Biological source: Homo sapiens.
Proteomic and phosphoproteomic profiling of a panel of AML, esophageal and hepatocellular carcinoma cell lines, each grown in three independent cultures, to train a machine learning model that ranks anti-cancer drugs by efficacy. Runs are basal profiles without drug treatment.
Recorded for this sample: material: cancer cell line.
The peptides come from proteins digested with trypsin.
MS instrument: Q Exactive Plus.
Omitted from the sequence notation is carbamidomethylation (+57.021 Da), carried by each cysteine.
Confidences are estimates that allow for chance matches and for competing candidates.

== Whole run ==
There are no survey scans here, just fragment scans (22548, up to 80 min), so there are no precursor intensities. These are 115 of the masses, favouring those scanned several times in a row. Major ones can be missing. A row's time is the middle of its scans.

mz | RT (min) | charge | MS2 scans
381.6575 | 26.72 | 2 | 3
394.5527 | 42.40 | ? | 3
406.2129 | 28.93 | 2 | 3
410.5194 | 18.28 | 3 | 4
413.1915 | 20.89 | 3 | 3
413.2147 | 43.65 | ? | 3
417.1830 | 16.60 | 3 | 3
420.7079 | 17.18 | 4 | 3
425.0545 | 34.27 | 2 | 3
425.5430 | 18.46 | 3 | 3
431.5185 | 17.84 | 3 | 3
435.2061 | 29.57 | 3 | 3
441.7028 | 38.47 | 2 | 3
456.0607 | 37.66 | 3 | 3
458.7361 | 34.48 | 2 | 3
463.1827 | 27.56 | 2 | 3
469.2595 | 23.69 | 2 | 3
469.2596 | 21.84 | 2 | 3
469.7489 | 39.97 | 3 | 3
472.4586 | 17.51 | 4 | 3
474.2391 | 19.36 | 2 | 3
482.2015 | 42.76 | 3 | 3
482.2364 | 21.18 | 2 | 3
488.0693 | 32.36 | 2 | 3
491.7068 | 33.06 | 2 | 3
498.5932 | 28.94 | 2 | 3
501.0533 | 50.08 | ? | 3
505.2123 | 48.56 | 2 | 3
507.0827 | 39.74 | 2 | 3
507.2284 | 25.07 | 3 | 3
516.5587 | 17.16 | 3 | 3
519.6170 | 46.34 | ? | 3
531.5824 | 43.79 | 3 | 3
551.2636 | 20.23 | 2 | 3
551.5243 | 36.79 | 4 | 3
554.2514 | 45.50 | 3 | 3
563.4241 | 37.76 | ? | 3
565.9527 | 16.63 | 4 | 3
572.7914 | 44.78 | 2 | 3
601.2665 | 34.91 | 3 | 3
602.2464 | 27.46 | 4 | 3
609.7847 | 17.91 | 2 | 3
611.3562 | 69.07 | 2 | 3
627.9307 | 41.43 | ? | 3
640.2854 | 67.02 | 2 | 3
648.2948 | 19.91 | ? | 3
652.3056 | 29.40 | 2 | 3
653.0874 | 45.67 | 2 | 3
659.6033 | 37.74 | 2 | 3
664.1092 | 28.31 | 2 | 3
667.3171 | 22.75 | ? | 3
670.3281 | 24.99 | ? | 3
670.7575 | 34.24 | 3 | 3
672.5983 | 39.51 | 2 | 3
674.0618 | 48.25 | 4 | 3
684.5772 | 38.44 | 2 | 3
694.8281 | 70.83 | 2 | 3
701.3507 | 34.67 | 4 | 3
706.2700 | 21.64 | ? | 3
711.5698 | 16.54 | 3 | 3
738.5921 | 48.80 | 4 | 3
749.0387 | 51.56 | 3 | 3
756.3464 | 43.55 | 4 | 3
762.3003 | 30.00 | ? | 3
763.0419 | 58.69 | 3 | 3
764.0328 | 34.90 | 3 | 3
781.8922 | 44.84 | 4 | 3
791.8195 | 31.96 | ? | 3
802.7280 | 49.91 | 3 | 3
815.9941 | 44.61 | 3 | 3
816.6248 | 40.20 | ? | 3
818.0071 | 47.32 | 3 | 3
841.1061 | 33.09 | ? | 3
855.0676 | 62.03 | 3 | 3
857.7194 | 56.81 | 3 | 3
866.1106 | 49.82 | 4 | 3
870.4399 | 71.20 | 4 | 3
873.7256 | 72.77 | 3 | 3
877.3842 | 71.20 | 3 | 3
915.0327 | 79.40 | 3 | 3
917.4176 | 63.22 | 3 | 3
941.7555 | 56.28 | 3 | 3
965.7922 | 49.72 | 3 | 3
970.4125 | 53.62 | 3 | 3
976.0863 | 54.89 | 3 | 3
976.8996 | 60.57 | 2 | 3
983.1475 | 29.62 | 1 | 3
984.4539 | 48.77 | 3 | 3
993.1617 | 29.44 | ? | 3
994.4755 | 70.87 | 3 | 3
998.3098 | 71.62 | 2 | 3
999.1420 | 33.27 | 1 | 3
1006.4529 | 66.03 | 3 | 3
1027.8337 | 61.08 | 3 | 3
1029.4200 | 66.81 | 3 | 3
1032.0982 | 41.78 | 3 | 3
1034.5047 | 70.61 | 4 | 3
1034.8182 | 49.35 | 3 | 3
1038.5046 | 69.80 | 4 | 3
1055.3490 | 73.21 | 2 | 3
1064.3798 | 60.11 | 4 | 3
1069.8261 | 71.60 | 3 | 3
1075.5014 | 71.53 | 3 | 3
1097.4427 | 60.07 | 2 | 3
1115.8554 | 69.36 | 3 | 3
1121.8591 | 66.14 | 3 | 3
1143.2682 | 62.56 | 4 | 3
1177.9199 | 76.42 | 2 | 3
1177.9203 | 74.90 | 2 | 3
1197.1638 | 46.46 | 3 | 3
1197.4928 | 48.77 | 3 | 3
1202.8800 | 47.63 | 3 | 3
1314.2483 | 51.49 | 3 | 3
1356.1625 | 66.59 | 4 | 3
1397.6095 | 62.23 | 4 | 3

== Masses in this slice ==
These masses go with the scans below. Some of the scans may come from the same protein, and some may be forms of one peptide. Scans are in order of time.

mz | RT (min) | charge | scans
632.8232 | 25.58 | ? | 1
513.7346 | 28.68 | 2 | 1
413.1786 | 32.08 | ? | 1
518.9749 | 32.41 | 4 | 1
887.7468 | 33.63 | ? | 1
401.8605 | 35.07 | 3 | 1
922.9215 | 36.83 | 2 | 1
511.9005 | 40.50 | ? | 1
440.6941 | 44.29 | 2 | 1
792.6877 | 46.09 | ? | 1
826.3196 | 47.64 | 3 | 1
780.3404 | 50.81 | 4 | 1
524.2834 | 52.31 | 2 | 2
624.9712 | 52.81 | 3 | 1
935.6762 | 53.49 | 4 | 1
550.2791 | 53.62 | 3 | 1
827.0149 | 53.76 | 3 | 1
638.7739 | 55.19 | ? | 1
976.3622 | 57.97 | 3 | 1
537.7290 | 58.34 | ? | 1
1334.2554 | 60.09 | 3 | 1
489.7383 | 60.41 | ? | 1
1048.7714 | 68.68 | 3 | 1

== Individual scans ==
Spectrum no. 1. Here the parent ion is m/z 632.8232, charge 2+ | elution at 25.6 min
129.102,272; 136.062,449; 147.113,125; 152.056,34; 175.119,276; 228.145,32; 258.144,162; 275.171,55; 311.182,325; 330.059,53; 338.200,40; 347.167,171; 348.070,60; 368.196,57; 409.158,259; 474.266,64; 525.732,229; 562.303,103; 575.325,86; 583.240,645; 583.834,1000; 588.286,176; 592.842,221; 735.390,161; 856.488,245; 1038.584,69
Top candidate: ART[Phospho]PLTAAQQK
ID confidence: 99%
From: Protein capicua homolog (CIC, Q96RK0)
Fragment annotation: y1-H2O = 129.102; y1 = 147.113; b2 = 228.145; y2-NH3 = 258.144; y2 = 275.171; b3-H3PO4 = 311.182; b3 = 409.158; y4 = 474.266; precursor-H3PO4++ = 583.834; y8 = 856.488

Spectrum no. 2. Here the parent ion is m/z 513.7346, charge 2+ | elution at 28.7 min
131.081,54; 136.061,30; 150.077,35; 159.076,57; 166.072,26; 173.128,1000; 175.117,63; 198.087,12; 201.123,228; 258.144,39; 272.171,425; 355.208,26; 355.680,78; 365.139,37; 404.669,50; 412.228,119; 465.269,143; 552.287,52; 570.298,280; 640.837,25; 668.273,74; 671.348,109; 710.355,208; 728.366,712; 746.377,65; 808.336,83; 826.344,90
Top candidate: SLGTGTAS[Phospho]PR
ID confidence: 98%
From: Bridging integrator 2 (BIN2, Q9UBW5)
Fragment annotation: int(GT-CO) = 131.081; int(GT) = 159.076; a2 = 173.128; y1 = 175.117; b2 = 201.123; b3 = 258.144; y2 = 272.171; y8-H2O++ = 404.669; y4-H3PO4 = 412.228; y6 = 668.273; y7-H3PO4 = 671.348; y8-H3PO4 = 728.366; y8-H2O = 808.336; y8 = 826.344

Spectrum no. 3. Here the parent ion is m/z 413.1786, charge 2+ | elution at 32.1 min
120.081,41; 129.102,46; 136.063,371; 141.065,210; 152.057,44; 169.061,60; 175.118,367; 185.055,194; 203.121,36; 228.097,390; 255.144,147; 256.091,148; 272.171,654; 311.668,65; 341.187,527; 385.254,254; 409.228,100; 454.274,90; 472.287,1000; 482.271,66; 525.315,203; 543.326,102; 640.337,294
Top candidate: DS[Phospho]ASLPR
ID confidence: 99%
From: RAS protein activator like-3 (RASAL3, Q86YV0) (or a close relative)
Fragment annotation: y1 = 175.118; b2-H3PO4 = 185.055; y2-NH3 = 255.144; b3-H3PO4 = 256.091; y2 = 272.171; y3 = 385.254; y4-H2O = 454.274; y4 = 472.287; y5-H2O = 525.315; y5 = 543.326

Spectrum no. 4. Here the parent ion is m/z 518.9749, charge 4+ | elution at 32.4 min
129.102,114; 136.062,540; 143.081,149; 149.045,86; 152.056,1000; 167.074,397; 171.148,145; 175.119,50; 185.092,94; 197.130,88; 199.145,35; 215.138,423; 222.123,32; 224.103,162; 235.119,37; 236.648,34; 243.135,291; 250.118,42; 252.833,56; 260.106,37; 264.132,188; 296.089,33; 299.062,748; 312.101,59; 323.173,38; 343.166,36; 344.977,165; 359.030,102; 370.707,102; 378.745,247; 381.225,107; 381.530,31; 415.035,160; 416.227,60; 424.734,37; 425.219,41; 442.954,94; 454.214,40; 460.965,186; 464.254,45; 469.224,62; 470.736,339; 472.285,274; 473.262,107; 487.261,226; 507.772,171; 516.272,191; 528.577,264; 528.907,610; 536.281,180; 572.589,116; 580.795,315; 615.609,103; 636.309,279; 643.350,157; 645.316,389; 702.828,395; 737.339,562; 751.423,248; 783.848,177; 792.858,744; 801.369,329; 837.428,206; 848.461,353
Top candidate: LEMQS[Phospho]DEECDRKPLSR
ID confidence: 99%
From: Zinc finger protein Helios (IKZF2, Q9UKS7)
Fragment annotation: y1 = 175.119; a2 = 215.138; y4++ = 236.648; b2 = 243.135; y6+++ = 252.833; y6++ = 378.745; y4 = 472.285; y8++ = 516.272; y9++ = 580.795; y10-H2O++ = 636.309; y10++ = 645.316; y11++ = 702.828; y12-H3PO4++ = 737.339; y13-H3PO4++ = 801.369

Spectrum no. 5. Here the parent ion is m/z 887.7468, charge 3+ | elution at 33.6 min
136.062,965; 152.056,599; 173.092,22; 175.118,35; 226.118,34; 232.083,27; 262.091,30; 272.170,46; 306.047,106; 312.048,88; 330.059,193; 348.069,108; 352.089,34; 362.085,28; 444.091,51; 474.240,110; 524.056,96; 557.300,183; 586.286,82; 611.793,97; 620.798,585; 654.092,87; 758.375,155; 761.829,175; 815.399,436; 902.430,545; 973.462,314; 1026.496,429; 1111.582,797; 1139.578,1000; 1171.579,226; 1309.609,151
Top candidate: ATASPRPSSGNIPSS[Phospho]PTASGGGSPTSPR
ID confidence: 80%
Lower-ranked matches: ATASPRPSSGNIPS[Phospho]SPTASGGGSPTSPR [10%]
From: Bridging integrator 2 (BIN2, Q9UBW5)
Fragment annotation (top candidate): b2 = 173.092; y1 = 175.118; b3-H2O = 226.118; y2 = 272.170; int(PSS[Phospho]) = 352.089; y5 = 557.300; y13++ = 586.286; y14-H3PO4++ = 620.798; y8 = 758.375; y16++ = 761.829; y9 = 815.399; y10 = 902.430; y11 = 973.462; b11 = 1026.496; a12 = 1111.582; b12 = 1139.578; y13 = 1171.579

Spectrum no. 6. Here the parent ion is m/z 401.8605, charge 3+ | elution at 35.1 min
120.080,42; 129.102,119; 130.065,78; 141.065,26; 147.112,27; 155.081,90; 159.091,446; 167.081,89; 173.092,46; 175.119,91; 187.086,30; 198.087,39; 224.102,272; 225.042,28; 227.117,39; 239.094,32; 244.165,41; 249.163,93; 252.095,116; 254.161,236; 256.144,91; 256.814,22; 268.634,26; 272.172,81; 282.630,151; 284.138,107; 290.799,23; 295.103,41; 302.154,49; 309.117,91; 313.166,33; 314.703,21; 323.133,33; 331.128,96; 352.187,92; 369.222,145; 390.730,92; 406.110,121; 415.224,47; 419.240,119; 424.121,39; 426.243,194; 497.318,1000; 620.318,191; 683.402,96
Top candidate: QS[Phospho]AGPWPRPK
ID confidence: 99%
From: RAS protein activator like-3 (RASAL3, Q86YV0)
Fragment annotation: y1-H2O = 129.102; y1 = 147.112; int(GP) = 155.081; imm. W = 159.091; b2-H3PO4 = 198.087; y2 = 244.165; y4++ = 249.163; int(PR) = 254.161; int(PW-CO) = 256.144; int(PW) = 284.138; y6++ = 390.730; b4-H2O = 406.110; y7++ = 419.240; b4 = 424.121; y4 = 497.318; y5 = 683.402

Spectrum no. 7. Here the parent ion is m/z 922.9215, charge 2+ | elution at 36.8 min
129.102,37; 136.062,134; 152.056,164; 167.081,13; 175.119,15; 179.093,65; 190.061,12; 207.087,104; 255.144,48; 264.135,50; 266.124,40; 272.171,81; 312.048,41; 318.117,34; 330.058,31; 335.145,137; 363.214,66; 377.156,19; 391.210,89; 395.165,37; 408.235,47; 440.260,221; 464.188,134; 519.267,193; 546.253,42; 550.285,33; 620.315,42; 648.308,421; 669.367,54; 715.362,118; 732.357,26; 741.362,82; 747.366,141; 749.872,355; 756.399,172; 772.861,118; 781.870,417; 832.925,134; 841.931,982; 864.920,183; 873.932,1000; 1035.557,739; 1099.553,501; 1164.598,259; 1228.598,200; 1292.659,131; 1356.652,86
Top candidate: ALS[Phospho]HQEPM[Oxidation]VSTQPAPR
ID confidence: 99%
From: RAS protein activator like-3 (RASAL3, Q86YV0)
Fragment annotation: y1 = 175.119; y2-NH3 = 255.144; int(HQ) = 266.124; y2 = 272.171; int(HQE-H2O) = 377.156; b4-H3PO4 = 391.210; int(HQE) = 395.165; y4 = 440.260; b5-H3PO4 = 519.267; y10++ = 550.285; b6-H3PO4 = 648.308; y6 = 669.367; y13-CH4SO++ = 715.362; y13++ = 747.366; y7 = 756.399; y14-H3PO4++ = 781.870; precursor-H3PO4++ = 873.932; y10-CH4SO = 1035.557; y10 = 1099.553; y11-CH4SO = 1164.598; y11 = 1228.598; y12-CH4SO = 1292.659; y12 = 1356.652

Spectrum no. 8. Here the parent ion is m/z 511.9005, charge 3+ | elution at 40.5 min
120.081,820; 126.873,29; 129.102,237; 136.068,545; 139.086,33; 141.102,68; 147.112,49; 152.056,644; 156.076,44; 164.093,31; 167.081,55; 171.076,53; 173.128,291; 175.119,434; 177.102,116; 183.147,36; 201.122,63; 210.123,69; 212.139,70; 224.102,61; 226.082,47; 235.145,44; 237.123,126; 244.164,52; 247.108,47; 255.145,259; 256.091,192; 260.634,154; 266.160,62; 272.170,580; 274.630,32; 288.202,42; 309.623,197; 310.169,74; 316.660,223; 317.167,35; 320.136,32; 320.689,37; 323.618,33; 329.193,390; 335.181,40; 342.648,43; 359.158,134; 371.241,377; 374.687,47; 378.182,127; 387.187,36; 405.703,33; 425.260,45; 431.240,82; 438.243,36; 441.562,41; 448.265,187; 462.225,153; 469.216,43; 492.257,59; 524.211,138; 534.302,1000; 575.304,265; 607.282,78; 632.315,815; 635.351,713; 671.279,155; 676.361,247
Top candidate: KHS[Phospho]LS[Phospho]SVTYVPR
ID confidence: 50%
Lower-ranked matches: KHS[Phospho]LSS[Phospho]VTYVPR [35%]; KHSLS[Phospho]S[Phospho]VTYVPR [15%]
From: Cysteinyl leukotriene receptor 1 (CYSLTR1, Q9Y271)
Fragment annotation (top candidate): y1 = 175.119; y2-NH3 = 255.145; b2 = 266.160; y2 = 272.170; b3-H3PO4 = 335.181; y3 = 371.241; b4-H3PO4 = 448.265; y4 = 534.302; y5 = 635.351; b11-H2O++ = 671.279

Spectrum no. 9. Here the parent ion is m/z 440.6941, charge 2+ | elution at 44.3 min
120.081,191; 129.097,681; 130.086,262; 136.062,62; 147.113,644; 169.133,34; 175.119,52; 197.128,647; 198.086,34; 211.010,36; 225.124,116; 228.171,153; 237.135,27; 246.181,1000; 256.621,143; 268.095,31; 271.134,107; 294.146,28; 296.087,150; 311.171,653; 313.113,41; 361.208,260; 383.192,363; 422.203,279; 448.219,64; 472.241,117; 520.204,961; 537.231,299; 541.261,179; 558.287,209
Top candidate: [Gln->pyro-Glu]-QIS[Phospho]QDVK
ID confidence: 99%
From: AMP deaminase 2 (AMPD2, Q01433)
Fragment annotation: y1-NH3 = 130.086; y1 = 147.113; a2 = 197.128; b2 = 225.124; y2-H2O = 228.171; y2 = 246.181; b3-H3PO4 = 294.146; y3 = 361.208; b4-H3PO4 = 422.203; y4-NH3 = 472.241; b5-H3PO4 = 537.231; y5-H3PO4 = 558.287

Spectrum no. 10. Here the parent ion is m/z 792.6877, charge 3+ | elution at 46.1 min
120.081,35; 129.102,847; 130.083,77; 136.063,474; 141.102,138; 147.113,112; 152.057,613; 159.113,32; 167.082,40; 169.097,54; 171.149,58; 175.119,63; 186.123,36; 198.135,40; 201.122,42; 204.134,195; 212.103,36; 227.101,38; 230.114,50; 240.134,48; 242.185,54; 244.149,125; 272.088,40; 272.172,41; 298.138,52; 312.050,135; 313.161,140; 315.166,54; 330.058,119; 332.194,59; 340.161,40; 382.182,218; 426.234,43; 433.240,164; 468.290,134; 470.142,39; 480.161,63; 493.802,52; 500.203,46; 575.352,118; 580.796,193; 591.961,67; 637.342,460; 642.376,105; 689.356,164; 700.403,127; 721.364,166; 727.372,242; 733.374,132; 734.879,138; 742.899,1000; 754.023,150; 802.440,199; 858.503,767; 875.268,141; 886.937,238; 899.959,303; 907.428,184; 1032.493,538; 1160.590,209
Top candidate: RS[Phospho]SS[Phospho]PAELDLKDDLQQTQGK
ID confidence: 50%
Lower-ranked matches: RSS[Phospho]S[Phospho]PAELDLKDDLQQTQGK [45%]
From: Ral GTPase-activating protein subunit alpha-2 (RALGAPA2, Q2PPJ7)
Fragment annotation (top candidate): y1-H2O = 129.102; y1 = 147.113; y2-H2O = 186.123; y2 = 204.134; int(PAE) = 298.138; b3-H3PO4 = 313.161; y3-NH3 = 315.166; y3 = 332.194; y4 = 433.240; b4-H3PO4 = 480.161; y10++ = 580.796; y11++ = 637.342; y6 = 689.356; y7 = 802.440; b7 = 875.268; y16++ = 899.959; y9 = 1032.493; y10 = 1160.590

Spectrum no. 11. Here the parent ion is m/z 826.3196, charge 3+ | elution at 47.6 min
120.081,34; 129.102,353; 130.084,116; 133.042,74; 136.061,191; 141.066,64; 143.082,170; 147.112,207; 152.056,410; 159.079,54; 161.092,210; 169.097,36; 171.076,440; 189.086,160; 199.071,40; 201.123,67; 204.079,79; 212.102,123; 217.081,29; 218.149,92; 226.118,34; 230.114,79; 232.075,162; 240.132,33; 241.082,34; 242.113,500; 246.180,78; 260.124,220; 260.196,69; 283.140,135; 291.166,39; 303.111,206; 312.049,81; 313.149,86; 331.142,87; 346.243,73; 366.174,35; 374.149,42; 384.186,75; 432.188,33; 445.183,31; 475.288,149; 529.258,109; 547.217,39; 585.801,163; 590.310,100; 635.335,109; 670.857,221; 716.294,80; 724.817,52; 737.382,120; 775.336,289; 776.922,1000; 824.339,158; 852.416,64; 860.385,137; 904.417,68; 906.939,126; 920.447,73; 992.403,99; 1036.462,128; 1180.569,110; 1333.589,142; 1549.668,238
Top candidate: TSAAACAVTDLS[Phospho]DDS[Phospho]DFDEKAK
ID confidence: 90%
Lower-ranked matches: TSAAACAVT[Phospho]DLSDDS[Phospho]DFDEKAK [5%]
From: Something about silencing protein 10 (UTP3, Q9NQZ2)
Fragment annotation (top candidate): imm. F = 120.081; y1-H2O = 129.102; y1-NH3 = 130.084; imm. C(cam) = 133.042; y1 = 147.112; a2 = 161.092; b2-H2O = 171.076; b2 = 189.086; y2-NH3 = 201.123; int(SAA-H2O) = 212.102; y2 = 218.149; int(SAA) = 230.114; b3-H2O = 242.113; b3 = 260.124; int(AAC) = 303.111; b4-H2O = 313.149; int(CAV) = 331.142; y3 = 346.243; int(AAAC) = 374.149; b5-H2O = 384.186; int(CAVT) = 432.188; y4 = 475.288; y5 = 590.310; y12-H3PO4++ = 716.294; y6 = 737.382; y7 = 852.416; y9-H3PO4 = 1036.462

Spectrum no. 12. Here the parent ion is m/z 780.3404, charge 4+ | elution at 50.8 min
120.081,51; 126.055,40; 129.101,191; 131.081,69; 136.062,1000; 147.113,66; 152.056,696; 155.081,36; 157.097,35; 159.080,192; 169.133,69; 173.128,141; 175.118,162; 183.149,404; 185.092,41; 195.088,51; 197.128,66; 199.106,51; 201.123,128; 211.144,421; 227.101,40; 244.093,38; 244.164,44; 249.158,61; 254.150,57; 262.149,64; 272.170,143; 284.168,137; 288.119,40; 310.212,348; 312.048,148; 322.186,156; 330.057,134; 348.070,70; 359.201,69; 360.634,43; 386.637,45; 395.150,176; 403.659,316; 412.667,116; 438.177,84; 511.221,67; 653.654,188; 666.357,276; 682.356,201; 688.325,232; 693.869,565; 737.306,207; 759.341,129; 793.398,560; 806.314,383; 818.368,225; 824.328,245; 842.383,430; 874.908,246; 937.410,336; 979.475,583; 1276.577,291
Top candidate: GHNEGNQSLISAEPIVVS[Phospho]S[Phospho]DEEGPVEHK
ID confidence: 75%
Lower-ranked matches: GHNEGNQSLIS[Phospho]AEPIVVS[Phospho]SDEEGPVEHK [10%]; other [15%]
From: Sentrin-specific protease 7 (SENP7, Q9BQF6)
Fragment annotation (top candidate): y1-H2O = 129.101; y1 = 147.113; b2 = 195.088; int(GPV) = 254.150; y2 = 284.168; int(SAE) = 288.119; int(PIV) = 310.212; b7-NH3++ = 360.634; b8-H2O++ = 403.659; b8++ = 412.667; b4 = 438.177; y6 = 666.357; b7 = 737.306; b8-H2O = 806.314; b8 = 824.328; y15-H3PO4++ = 842.383; b9 = 937.410

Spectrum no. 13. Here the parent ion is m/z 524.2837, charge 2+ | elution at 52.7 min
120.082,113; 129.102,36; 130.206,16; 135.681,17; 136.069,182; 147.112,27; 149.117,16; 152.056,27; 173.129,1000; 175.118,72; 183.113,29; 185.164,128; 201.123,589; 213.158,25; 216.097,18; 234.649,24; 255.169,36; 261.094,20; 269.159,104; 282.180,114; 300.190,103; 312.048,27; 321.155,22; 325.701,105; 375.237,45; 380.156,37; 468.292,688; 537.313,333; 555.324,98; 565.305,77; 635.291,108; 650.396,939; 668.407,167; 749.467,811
Top candidate: SLVIS[Phospho]PPVR
ID confidence: 99%
From: Bridging integrator 2 (BIN2, Q9UBW5)
Fragment annotation: a2 = 173.129; y1 = 175.118; b2-H2O = 183.113; int(LV-CO) = 185.164; b2 = 201.123; int(LV) = 213.158; y4++ = 234.649; y5-H3PO4++ = 269.159; b3-H2O = 282.180; b3 = 300.190; y6-H3PO4++ = 325.701; y7-H3PO4++ = 375.237; int(VIS[Phospho]) = 380.156; y4 = 468.292; y5-H3PO4 = 537.313; y5 = 635.291; y6-H3PO4 = 650.396; y7-H3PO4 = 749.467

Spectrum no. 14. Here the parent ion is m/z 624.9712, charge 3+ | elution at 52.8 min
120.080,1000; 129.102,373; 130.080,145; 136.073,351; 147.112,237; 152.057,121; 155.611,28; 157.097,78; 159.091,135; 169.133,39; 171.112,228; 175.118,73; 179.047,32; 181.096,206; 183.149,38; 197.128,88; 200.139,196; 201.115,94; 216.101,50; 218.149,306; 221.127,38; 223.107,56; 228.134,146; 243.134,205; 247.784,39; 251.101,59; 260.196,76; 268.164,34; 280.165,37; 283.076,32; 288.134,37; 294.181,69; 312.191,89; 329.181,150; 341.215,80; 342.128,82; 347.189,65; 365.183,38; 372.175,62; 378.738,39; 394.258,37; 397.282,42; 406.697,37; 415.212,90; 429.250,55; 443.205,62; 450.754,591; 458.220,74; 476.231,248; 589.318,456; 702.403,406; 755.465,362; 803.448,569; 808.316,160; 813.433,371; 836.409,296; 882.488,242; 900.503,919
Top candidate: VSKNS[Phospho]ETFPTILEEAK
ID confidence: 70%
Lower-ranked matches: VS[Phospho]KNSETFPTILEEAK [15%]; VSKNSET[Phospho]FPTILEEAK [10%]
From: Protein diaphanous homolog 1 (DIAPH1, O60610)
Fragment annotation (top candidate): imm. F = 120.080; y1-H2O = 129.102; y1 = 147.112; y2-H2O = 200.139; y2 = 218.149; int(LE) = 243.134; int(PTI-H2O) = 294.181; int(PTI) = 312.191; y3-H2O = 329.181; y3 = 347.189; int(LEE) = 372.175; y8++ = 450.754; y4-H2O = 458.220; y4 = 476.231; y5 = 589.318; y6 = 702.403; y7 = 803.448; b7-H2O = 808.316; y8-H2O = 882.488; y8 = 900.503

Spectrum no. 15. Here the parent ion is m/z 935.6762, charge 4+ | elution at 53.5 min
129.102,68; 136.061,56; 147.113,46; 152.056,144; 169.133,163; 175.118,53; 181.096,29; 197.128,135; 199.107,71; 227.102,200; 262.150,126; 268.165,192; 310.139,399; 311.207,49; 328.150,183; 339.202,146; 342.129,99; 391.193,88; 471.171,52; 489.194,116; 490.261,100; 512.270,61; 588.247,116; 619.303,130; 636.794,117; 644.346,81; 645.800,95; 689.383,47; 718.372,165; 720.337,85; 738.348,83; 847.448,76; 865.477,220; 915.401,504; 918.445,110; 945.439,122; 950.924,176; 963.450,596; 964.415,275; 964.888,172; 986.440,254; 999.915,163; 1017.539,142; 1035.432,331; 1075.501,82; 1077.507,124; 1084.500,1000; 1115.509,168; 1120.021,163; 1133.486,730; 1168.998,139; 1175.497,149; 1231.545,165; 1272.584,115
Top candidate: KLTVDT[Phospho]PGAPETLAPVAAPEEDKDS[Phospho]EAEVEVESR
ID confidence: 55%
Lower-ranked matches: KLT[Phospho]VDTPGAPETLAPVAAPEEDKDS[Phospho]EAEVEVESR [35%]
From: Ski oncogene (SKI, P12755)
Fragment annotation (top candidate): int(PV-CO) = 169.133; y1 = 175.118; int(PV) = 197.128; int(PE-CO) = 199.107; int(PE) = 227.102; y2 = 262.150; int(APV) = 268.165; int(PET-H2O) = 310.139; int(PET) = 328.150; int(APVA) = 339.202; y3 = 391.193; int(PEED) = 471.171; y4 = 490.261; int(PETLA) = 512.270; y5 = 619.303; b12-H2O++ = 636.794; b12++ = 645.800; y6 = 718.372; b6-H2O = 720.337; b6 = 738.348; b9-H3PO4 = 865.477; y16-H3PO4++ = 915.401; y8 = 918.445; b9-H2O = 945.439; y17-H3PO4++ = 950.924; b9 = 963.450; y18-H3PO4++ = 986.440; y17++ = 999.915; y18++ = 1035.432; y20-H3PO4++ = 1084.500; y21-H3PO4++ = 1120.021; y20++ = 1133.486; y21++ = 1168.998; y11-H3PO4 = 1231.545; b12-H2O = 1272.584

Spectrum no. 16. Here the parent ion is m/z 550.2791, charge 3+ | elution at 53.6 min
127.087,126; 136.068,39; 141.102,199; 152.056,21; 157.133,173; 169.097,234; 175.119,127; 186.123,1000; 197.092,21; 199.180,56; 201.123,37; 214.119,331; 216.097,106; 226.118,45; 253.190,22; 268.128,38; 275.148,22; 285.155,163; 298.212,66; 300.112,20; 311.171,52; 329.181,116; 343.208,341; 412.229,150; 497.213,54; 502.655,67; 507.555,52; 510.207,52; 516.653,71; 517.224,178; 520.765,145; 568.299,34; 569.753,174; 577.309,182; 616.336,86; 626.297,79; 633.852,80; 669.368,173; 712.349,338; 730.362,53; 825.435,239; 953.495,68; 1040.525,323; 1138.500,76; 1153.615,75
Top candidate: NVALLSQLYHS[Phospho]PAR
ID confidence: 99%
From: ELAV-like protein 1 (ELAVL1, Q15717)
Fragment annotation: int(PA-CO) = 141.102; int(PA) = 169.097; y1 = 175.119; a2 = 186.123; b2-NH3 = 197.092; int(LS) = 201.123; b2 = 214.119; int(SQ) = 216.097; b3-NH3 = 268.128; y5-H3PO4++ = 275.148; b3 = 285.155; int(ALL) = 298.212; int(LSQ-H2O) = 311.171; int(LSQ) = 329.181; y3 = 343.208; y4-H3PO4 = 412.229; y4 = 510.207; y9-H3PO4++ = 520.765; y9++ = 569.753; y10-H3PO4++ = 577.309; y10++ = 626.297; y11-H3PO4++ = 633.852; y12-H3PO4++ = 669.368; y6-H3PO4 = 712.349; y7-H3PO4 = 825.435; y8-H3PO4 = 953.495; y9-H3PO4 = 1040.525; y9 = 1138.500; y10-H3PO4 = 1153.615

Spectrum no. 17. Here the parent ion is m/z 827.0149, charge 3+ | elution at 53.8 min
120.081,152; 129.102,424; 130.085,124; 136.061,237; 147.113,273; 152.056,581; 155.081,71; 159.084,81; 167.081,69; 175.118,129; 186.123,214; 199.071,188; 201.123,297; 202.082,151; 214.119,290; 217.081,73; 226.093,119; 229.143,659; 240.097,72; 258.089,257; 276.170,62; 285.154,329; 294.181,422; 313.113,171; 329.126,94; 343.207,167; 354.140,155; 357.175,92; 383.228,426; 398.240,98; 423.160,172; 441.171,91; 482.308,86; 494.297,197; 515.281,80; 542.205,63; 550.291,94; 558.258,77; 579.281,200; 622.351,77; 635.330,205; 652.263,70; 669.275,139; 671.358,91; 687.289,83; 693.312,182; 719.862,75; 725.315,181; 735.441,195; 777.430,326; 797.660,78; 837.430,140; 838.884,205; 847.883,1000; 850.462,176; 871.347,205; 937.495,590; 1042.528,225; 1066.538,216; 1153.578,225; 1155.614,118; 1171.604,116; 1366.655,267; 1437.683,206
Top candidate: VEQNSEPCAGSS[Phospho]SESDLQTVFK
ID confidence: 50%
Lower-ranked matches: VEQNSEPCAGS[Phospho]SSESDLQTVFK [45%]
From: Putative E3 ubiquitin-protein ligase UBR7 (UBR7, Q8N806)
Fragment annotation (top candidate): imm. F = 120.081; y1-H2O = 129.102; y1-NH3 = 130.085; y1 = 147.113; a2 = 201.123; y2-H2O = 276.170; y2 = 294.181; int(PCA) = 329.126; b3 = 357.175; y4 = 494.297; b5 = 558.258; y5 = 622.351; b6-H2O = 669.275; b6 = 687.289; y6 = 735.441; y16-H3PO4++ = 847.883; y7 = 850.462; y8 = 937.495; y9 = 1066.538; y10 = 1153.578; y13-H3PO4 = 1366.655; y14-H3PO4 = 1437.683

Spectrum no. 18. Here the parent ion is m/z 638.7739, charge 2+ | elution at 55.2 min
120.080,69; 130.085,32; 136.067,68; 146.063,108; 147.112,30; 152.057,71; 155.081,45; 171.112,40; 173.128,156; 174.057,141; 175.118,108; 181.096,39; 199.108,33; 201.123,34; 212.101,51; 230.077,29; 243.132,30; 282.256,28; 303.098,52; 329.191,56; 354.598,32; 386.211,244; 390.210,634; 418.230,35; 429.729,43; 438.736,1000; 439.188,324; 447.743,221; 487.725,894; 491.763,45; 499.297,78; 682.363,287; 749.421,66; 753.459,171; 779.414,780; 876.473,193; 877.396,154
Top candidate: [Acetyl]-MEPPGGS[Phospho]LGPGR
ID confidence: 99%
From: Protein diaphanous homolog 1 (DIAPH1, O60610)
Fragment annotation: a1 = 146.063; int(PG) = 155.081; int(LG) = 171.112; b1 = 174.057; y1 = 175.118; int(PGG) = 212.101; b2 = 303.098; y3 = 329.191; y4 = 386.211; y9-H3PO4++ = 390.210; y10-H3PO4++ = 438.736; y10++ = 487.725; y5 = 499.297; y8-H3PO4 = 682.363; y9-H3PO4 = 779.414; y10-H3PO4 = 876.473; y9 = 877.396

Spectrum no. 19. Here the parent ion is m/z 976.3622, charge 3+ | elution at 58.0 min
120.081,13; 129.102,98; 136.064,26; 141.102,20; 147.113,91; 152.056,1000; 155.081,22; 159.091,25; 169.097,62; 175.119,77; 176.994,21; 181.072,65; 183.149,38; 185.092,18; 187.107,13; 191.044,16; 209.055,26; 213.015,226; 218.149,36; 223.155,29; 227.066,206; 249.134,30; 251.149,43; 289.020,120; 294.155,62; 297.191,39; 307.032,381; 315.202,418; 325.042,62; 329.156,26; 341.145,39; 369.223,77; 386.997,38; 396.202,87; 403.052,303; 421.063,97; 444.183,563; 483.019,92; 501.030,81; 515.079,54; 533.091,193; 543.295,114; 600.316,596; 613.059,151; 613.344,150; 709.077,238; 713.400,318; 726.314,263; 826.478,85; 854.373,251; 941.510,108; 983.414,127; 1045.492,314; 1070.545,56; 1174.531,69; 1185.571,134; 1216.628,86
Top candidate: GRDDPGQQET[Phospho]DS[Phospho]S[Phospho]EDEDIIGPMPAK
ID confidence: 95%
From: GPALPP motifs-containing protein 1 (GPALPP1, Q8IXQ4)
Fragment annotation: y1-H2O = 129.102; y1 = 147.113; y2 = 218.149; y3-H2O = 297.191; y3 = 315.202; b3 = 329.156; b4 = 444.183; y5 = 543.295; y6 = 600.316; y7 = 713.400; b7 = 726.314; y8 = 826.478; b8 = 854.373; y9 = 941.510; b9 = 983.414; y10 = 1070.545; y11 = 1185.571

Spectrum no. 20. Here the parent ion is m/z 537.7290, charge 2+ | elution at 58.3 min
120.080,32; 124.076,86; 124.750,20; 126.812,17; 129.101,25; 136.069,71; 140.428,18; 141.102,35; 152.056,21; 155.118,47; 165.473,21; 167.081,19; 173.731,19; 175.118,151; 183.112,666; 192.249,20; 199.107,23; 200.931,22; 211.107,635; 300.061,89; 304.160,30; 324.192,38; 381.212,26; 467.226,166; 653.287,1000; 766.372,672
Top candidate: [Acetyl]-S[Phospho]VLGEYER
ID confidence: 99%
From: Serine/threonine-protein kinase Nek9 (NEK9, Q8TD19)
Fragment annotation: y1 = 175.118; b2-H3PO4 = 211.107; y2 = 304.160; b3-H3PO4 = 324.192; b4-H3PO4 = 381.212; y3 = 467.226; y5 = 653.287; y6 = 766.372

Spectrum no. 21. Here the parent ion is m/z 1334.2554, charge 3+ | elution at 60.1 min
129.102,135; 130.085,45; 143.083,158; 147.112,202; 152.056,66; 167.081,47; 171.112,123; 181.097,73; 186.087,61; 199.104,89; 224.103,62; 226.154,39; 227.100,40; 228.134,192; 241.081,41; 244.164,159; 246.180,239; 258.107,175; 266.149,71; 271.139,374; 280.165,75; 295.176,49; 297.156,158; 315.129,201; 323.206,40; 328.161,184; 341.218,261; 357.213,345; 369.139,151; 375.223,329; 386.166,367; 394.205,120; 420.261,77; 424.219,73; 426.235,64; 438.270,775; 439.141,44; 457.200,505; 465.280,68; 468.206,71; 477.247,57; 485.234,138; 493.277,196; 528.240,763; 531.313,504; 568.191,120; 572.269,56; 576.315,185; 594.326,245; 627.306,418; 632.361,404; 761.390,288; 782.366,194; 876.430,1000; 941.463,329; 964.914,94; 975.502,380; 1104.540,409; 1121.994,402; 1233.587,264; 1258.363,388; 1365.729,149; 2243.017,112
Top candidate: no reliable match

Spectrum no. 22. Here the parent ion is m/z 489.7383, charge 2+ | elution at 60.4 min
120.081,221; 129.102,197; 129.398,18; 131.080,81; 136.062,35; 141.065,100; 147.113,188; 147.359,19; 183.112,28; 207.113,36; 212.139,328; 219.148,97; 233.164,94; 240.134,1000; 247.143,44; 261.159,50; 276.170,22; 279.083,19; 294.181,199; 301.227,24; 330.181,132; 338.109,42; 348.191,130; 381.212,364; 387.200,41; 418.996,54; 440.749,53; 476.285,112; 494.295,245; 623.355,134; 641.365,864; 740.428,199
Top candidate: S[Phospho]AVFLSFK
ID confidence: 99%
From: Lethal(3)malignant brain tumor-like protein 3 (L3MBTL3, Q96JM7)
Fragment annotation: imm. F = 120.081; y1-H2O = 129.102; b2-H3PO4 = 141.065; y1 = 147.113; int(VF-CO) = 219.148; int(FL-CO) = 233.164; b3-H3PO4 = 240.134; int(VF) = 247.143; int(FL) = 261.159; y2-H2O = 276.170; y2 = 294.181; int(FLS-H2O) = 330.181; b3 = 338.109; int(FLS) = 348.191; y3 = 381.212; b4-H3PO4 = 387.200; precursor-H3PO4++ = 440.749; y4-H2O = 476.285; y4 = 494.295; y5-H2O = 623.355; y5 = 641.365; y6 = 740.428

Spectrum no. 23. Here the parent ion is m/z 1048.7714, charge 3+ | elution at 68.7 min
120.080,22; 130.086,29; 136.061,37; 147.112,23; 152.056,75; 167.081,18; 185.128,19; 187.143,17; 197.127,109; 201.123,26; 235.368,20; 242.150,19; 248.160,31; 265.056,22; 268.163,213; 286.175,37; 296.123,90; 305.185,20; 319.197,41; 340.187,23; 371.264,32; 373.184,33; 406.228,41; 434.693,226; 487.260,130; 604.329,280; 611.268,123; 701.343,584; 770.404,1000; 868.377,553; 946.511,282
Top candidate: LTALNDS[Phospho]SLDLSMDSDNSMSVPS[Phospho]PTSATK
ID confidence: 20%
Lower-ranked matches: LTALNDSS[Phospho]LDLSMDSDNSMSVPS[Phospho]PTSATK [15%]; LTALNDSSLDLSMDSDNS[Phospho]MSVPS[Phospho]PTSATK [15%]; LTALNDSSLDLS[Phospho]MDSDNSMSVPS[Phospho]PTSATK [10%]; other [40%]
From: Poly(A) polymerase alpha (PAPOLA, P51003), if the peptide is right
Fragment annotation (top candidate): y1-NH3 = 130.086; y1 = 147.112; int(AL) = 185.128; a2 = 187.143; b2-H2O = 197.127; int(SL) = 201.123; y2 = 248.160; int(PS[Phospho]) = 265.056; b3-H2O = 268.163; b3 = 286.175; y3 = 319.197; y4 = 406.228; y8++ = 434.693; y6 = 604.329; y8-H3PO4 = 770.404; y8 = 868.377

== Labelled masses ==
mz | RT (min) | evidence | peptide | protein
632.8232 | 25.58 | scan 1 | ART[Phospho]PLTAAQQK | CIC
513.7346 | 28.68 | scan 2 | SLGTGTAS[Phospho]PR | BIN2
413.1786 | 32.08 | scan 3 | DS[Phospho]ASLPR | RASAL3 (or a close relative)
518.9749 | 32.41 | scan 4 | LEMQS[Phospho]DEECDRKPLSR | IKZF2
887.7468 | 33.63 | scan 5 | ATASPRPSSGNIPSS[Phospho]PTASGGGSPTSPR (site uncertain) | BIN2
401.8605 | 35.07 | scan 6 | QS[Phospho]AGPWPRPK | RASAL3
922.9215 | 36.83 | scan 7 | ALS[Phospho]HQEPM[Oxidation]VSTQPAPR | RASAL3
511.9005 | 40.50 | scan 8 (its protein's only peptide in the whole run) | KHS[Phospho]LS[Phospho]SVTYVPR (site uncertain) | CYSLTR1 (rests on one peptide)
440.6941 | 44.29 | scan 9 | [Gln->pyro-Glu]-QIS[Phospho]QDVK | AMPD2
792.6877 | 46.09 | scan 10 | RS[Phospho]SS[Phospho]PAELDLKDDLQQTQGK (site uncertain) | RALGAPA2
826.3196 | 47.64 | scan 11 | TSAAACAVTDLS[Phospho]DDS[Phospho]DFDEKAK (site uncertain) | UTP3
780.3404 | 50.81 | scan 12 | GHNEGNQSLISAEPIVVS[Phospho]S[Phospho]DEEGPVEHK (site uncertain) | SENP7
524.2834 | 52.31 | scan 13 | SLVIS[Phospho]PPVR | BIN2
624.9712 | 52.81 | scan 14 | VSKNS[Phospho]ETFPTILEEAK (site uncertain) | DIAPH1
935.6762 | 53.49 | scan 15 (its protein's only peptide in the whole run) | KLTVDT[Phospho]PGAPETLAPVAAPEEDKDS[Phospho]EAEVEVESR (site uncertain) | SKI (rests on one peptide)
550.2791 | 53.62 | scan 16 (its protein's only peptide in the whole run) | NVALLSQLYHS[Phospho]PAR | ELAVL1 (rests on one peptide)
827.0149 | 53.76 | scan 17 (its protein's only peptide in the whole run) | VEQNSEPCAGSS[Phospho]SESDLQTVFK (site uncertain) | UBR7 (rests on one peptide)
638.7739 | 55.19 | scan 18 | [Acetyl]-MEPPGGS[Phospho]LGPGR | DIAPH1
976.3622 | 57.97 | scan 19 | GRDDPGQQET[Phospho]DS[Phospho]S[Phospho]EDEDIIGPMPAK | GPALPP1
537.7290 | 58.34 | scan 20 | [Acetyl]-S[Phospho]VLGEYER | NEK9
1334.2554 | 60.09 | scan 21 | unassigned | -
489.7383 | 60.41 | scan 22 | S[Phospho]AVFLSFK | L3MBTL3
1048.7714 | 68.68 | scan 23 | LTALNDS[Phospho]SLDLSMDSDNSMSVPS[Phospho]PTSATK (only a guess) | PAPOLA, if the peptide is right

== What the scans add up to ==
- Scans 2, 5 and 13: 3 peptides of Bridging integrator 2 (BIN2, Q9UBW5). These scans cover residues 259-267, 422-449 and 451-460 of its 565 residues.
- Scans 3, 6 and 7: 3 peptides of RAS protein activator like-3 (RASAL3, Q86YV0). These scans cover residues 49-64, 830-839 and 856-862 of its 1011 residues. 1 of the peptides could also come from a close relative.
- Scans 14 and 18: 2 peptides of Protein diaphanous homolog 1 (DIAPH1, O60610). These scans cover residues 1-12 and 1250-1265 of its 1272 residues.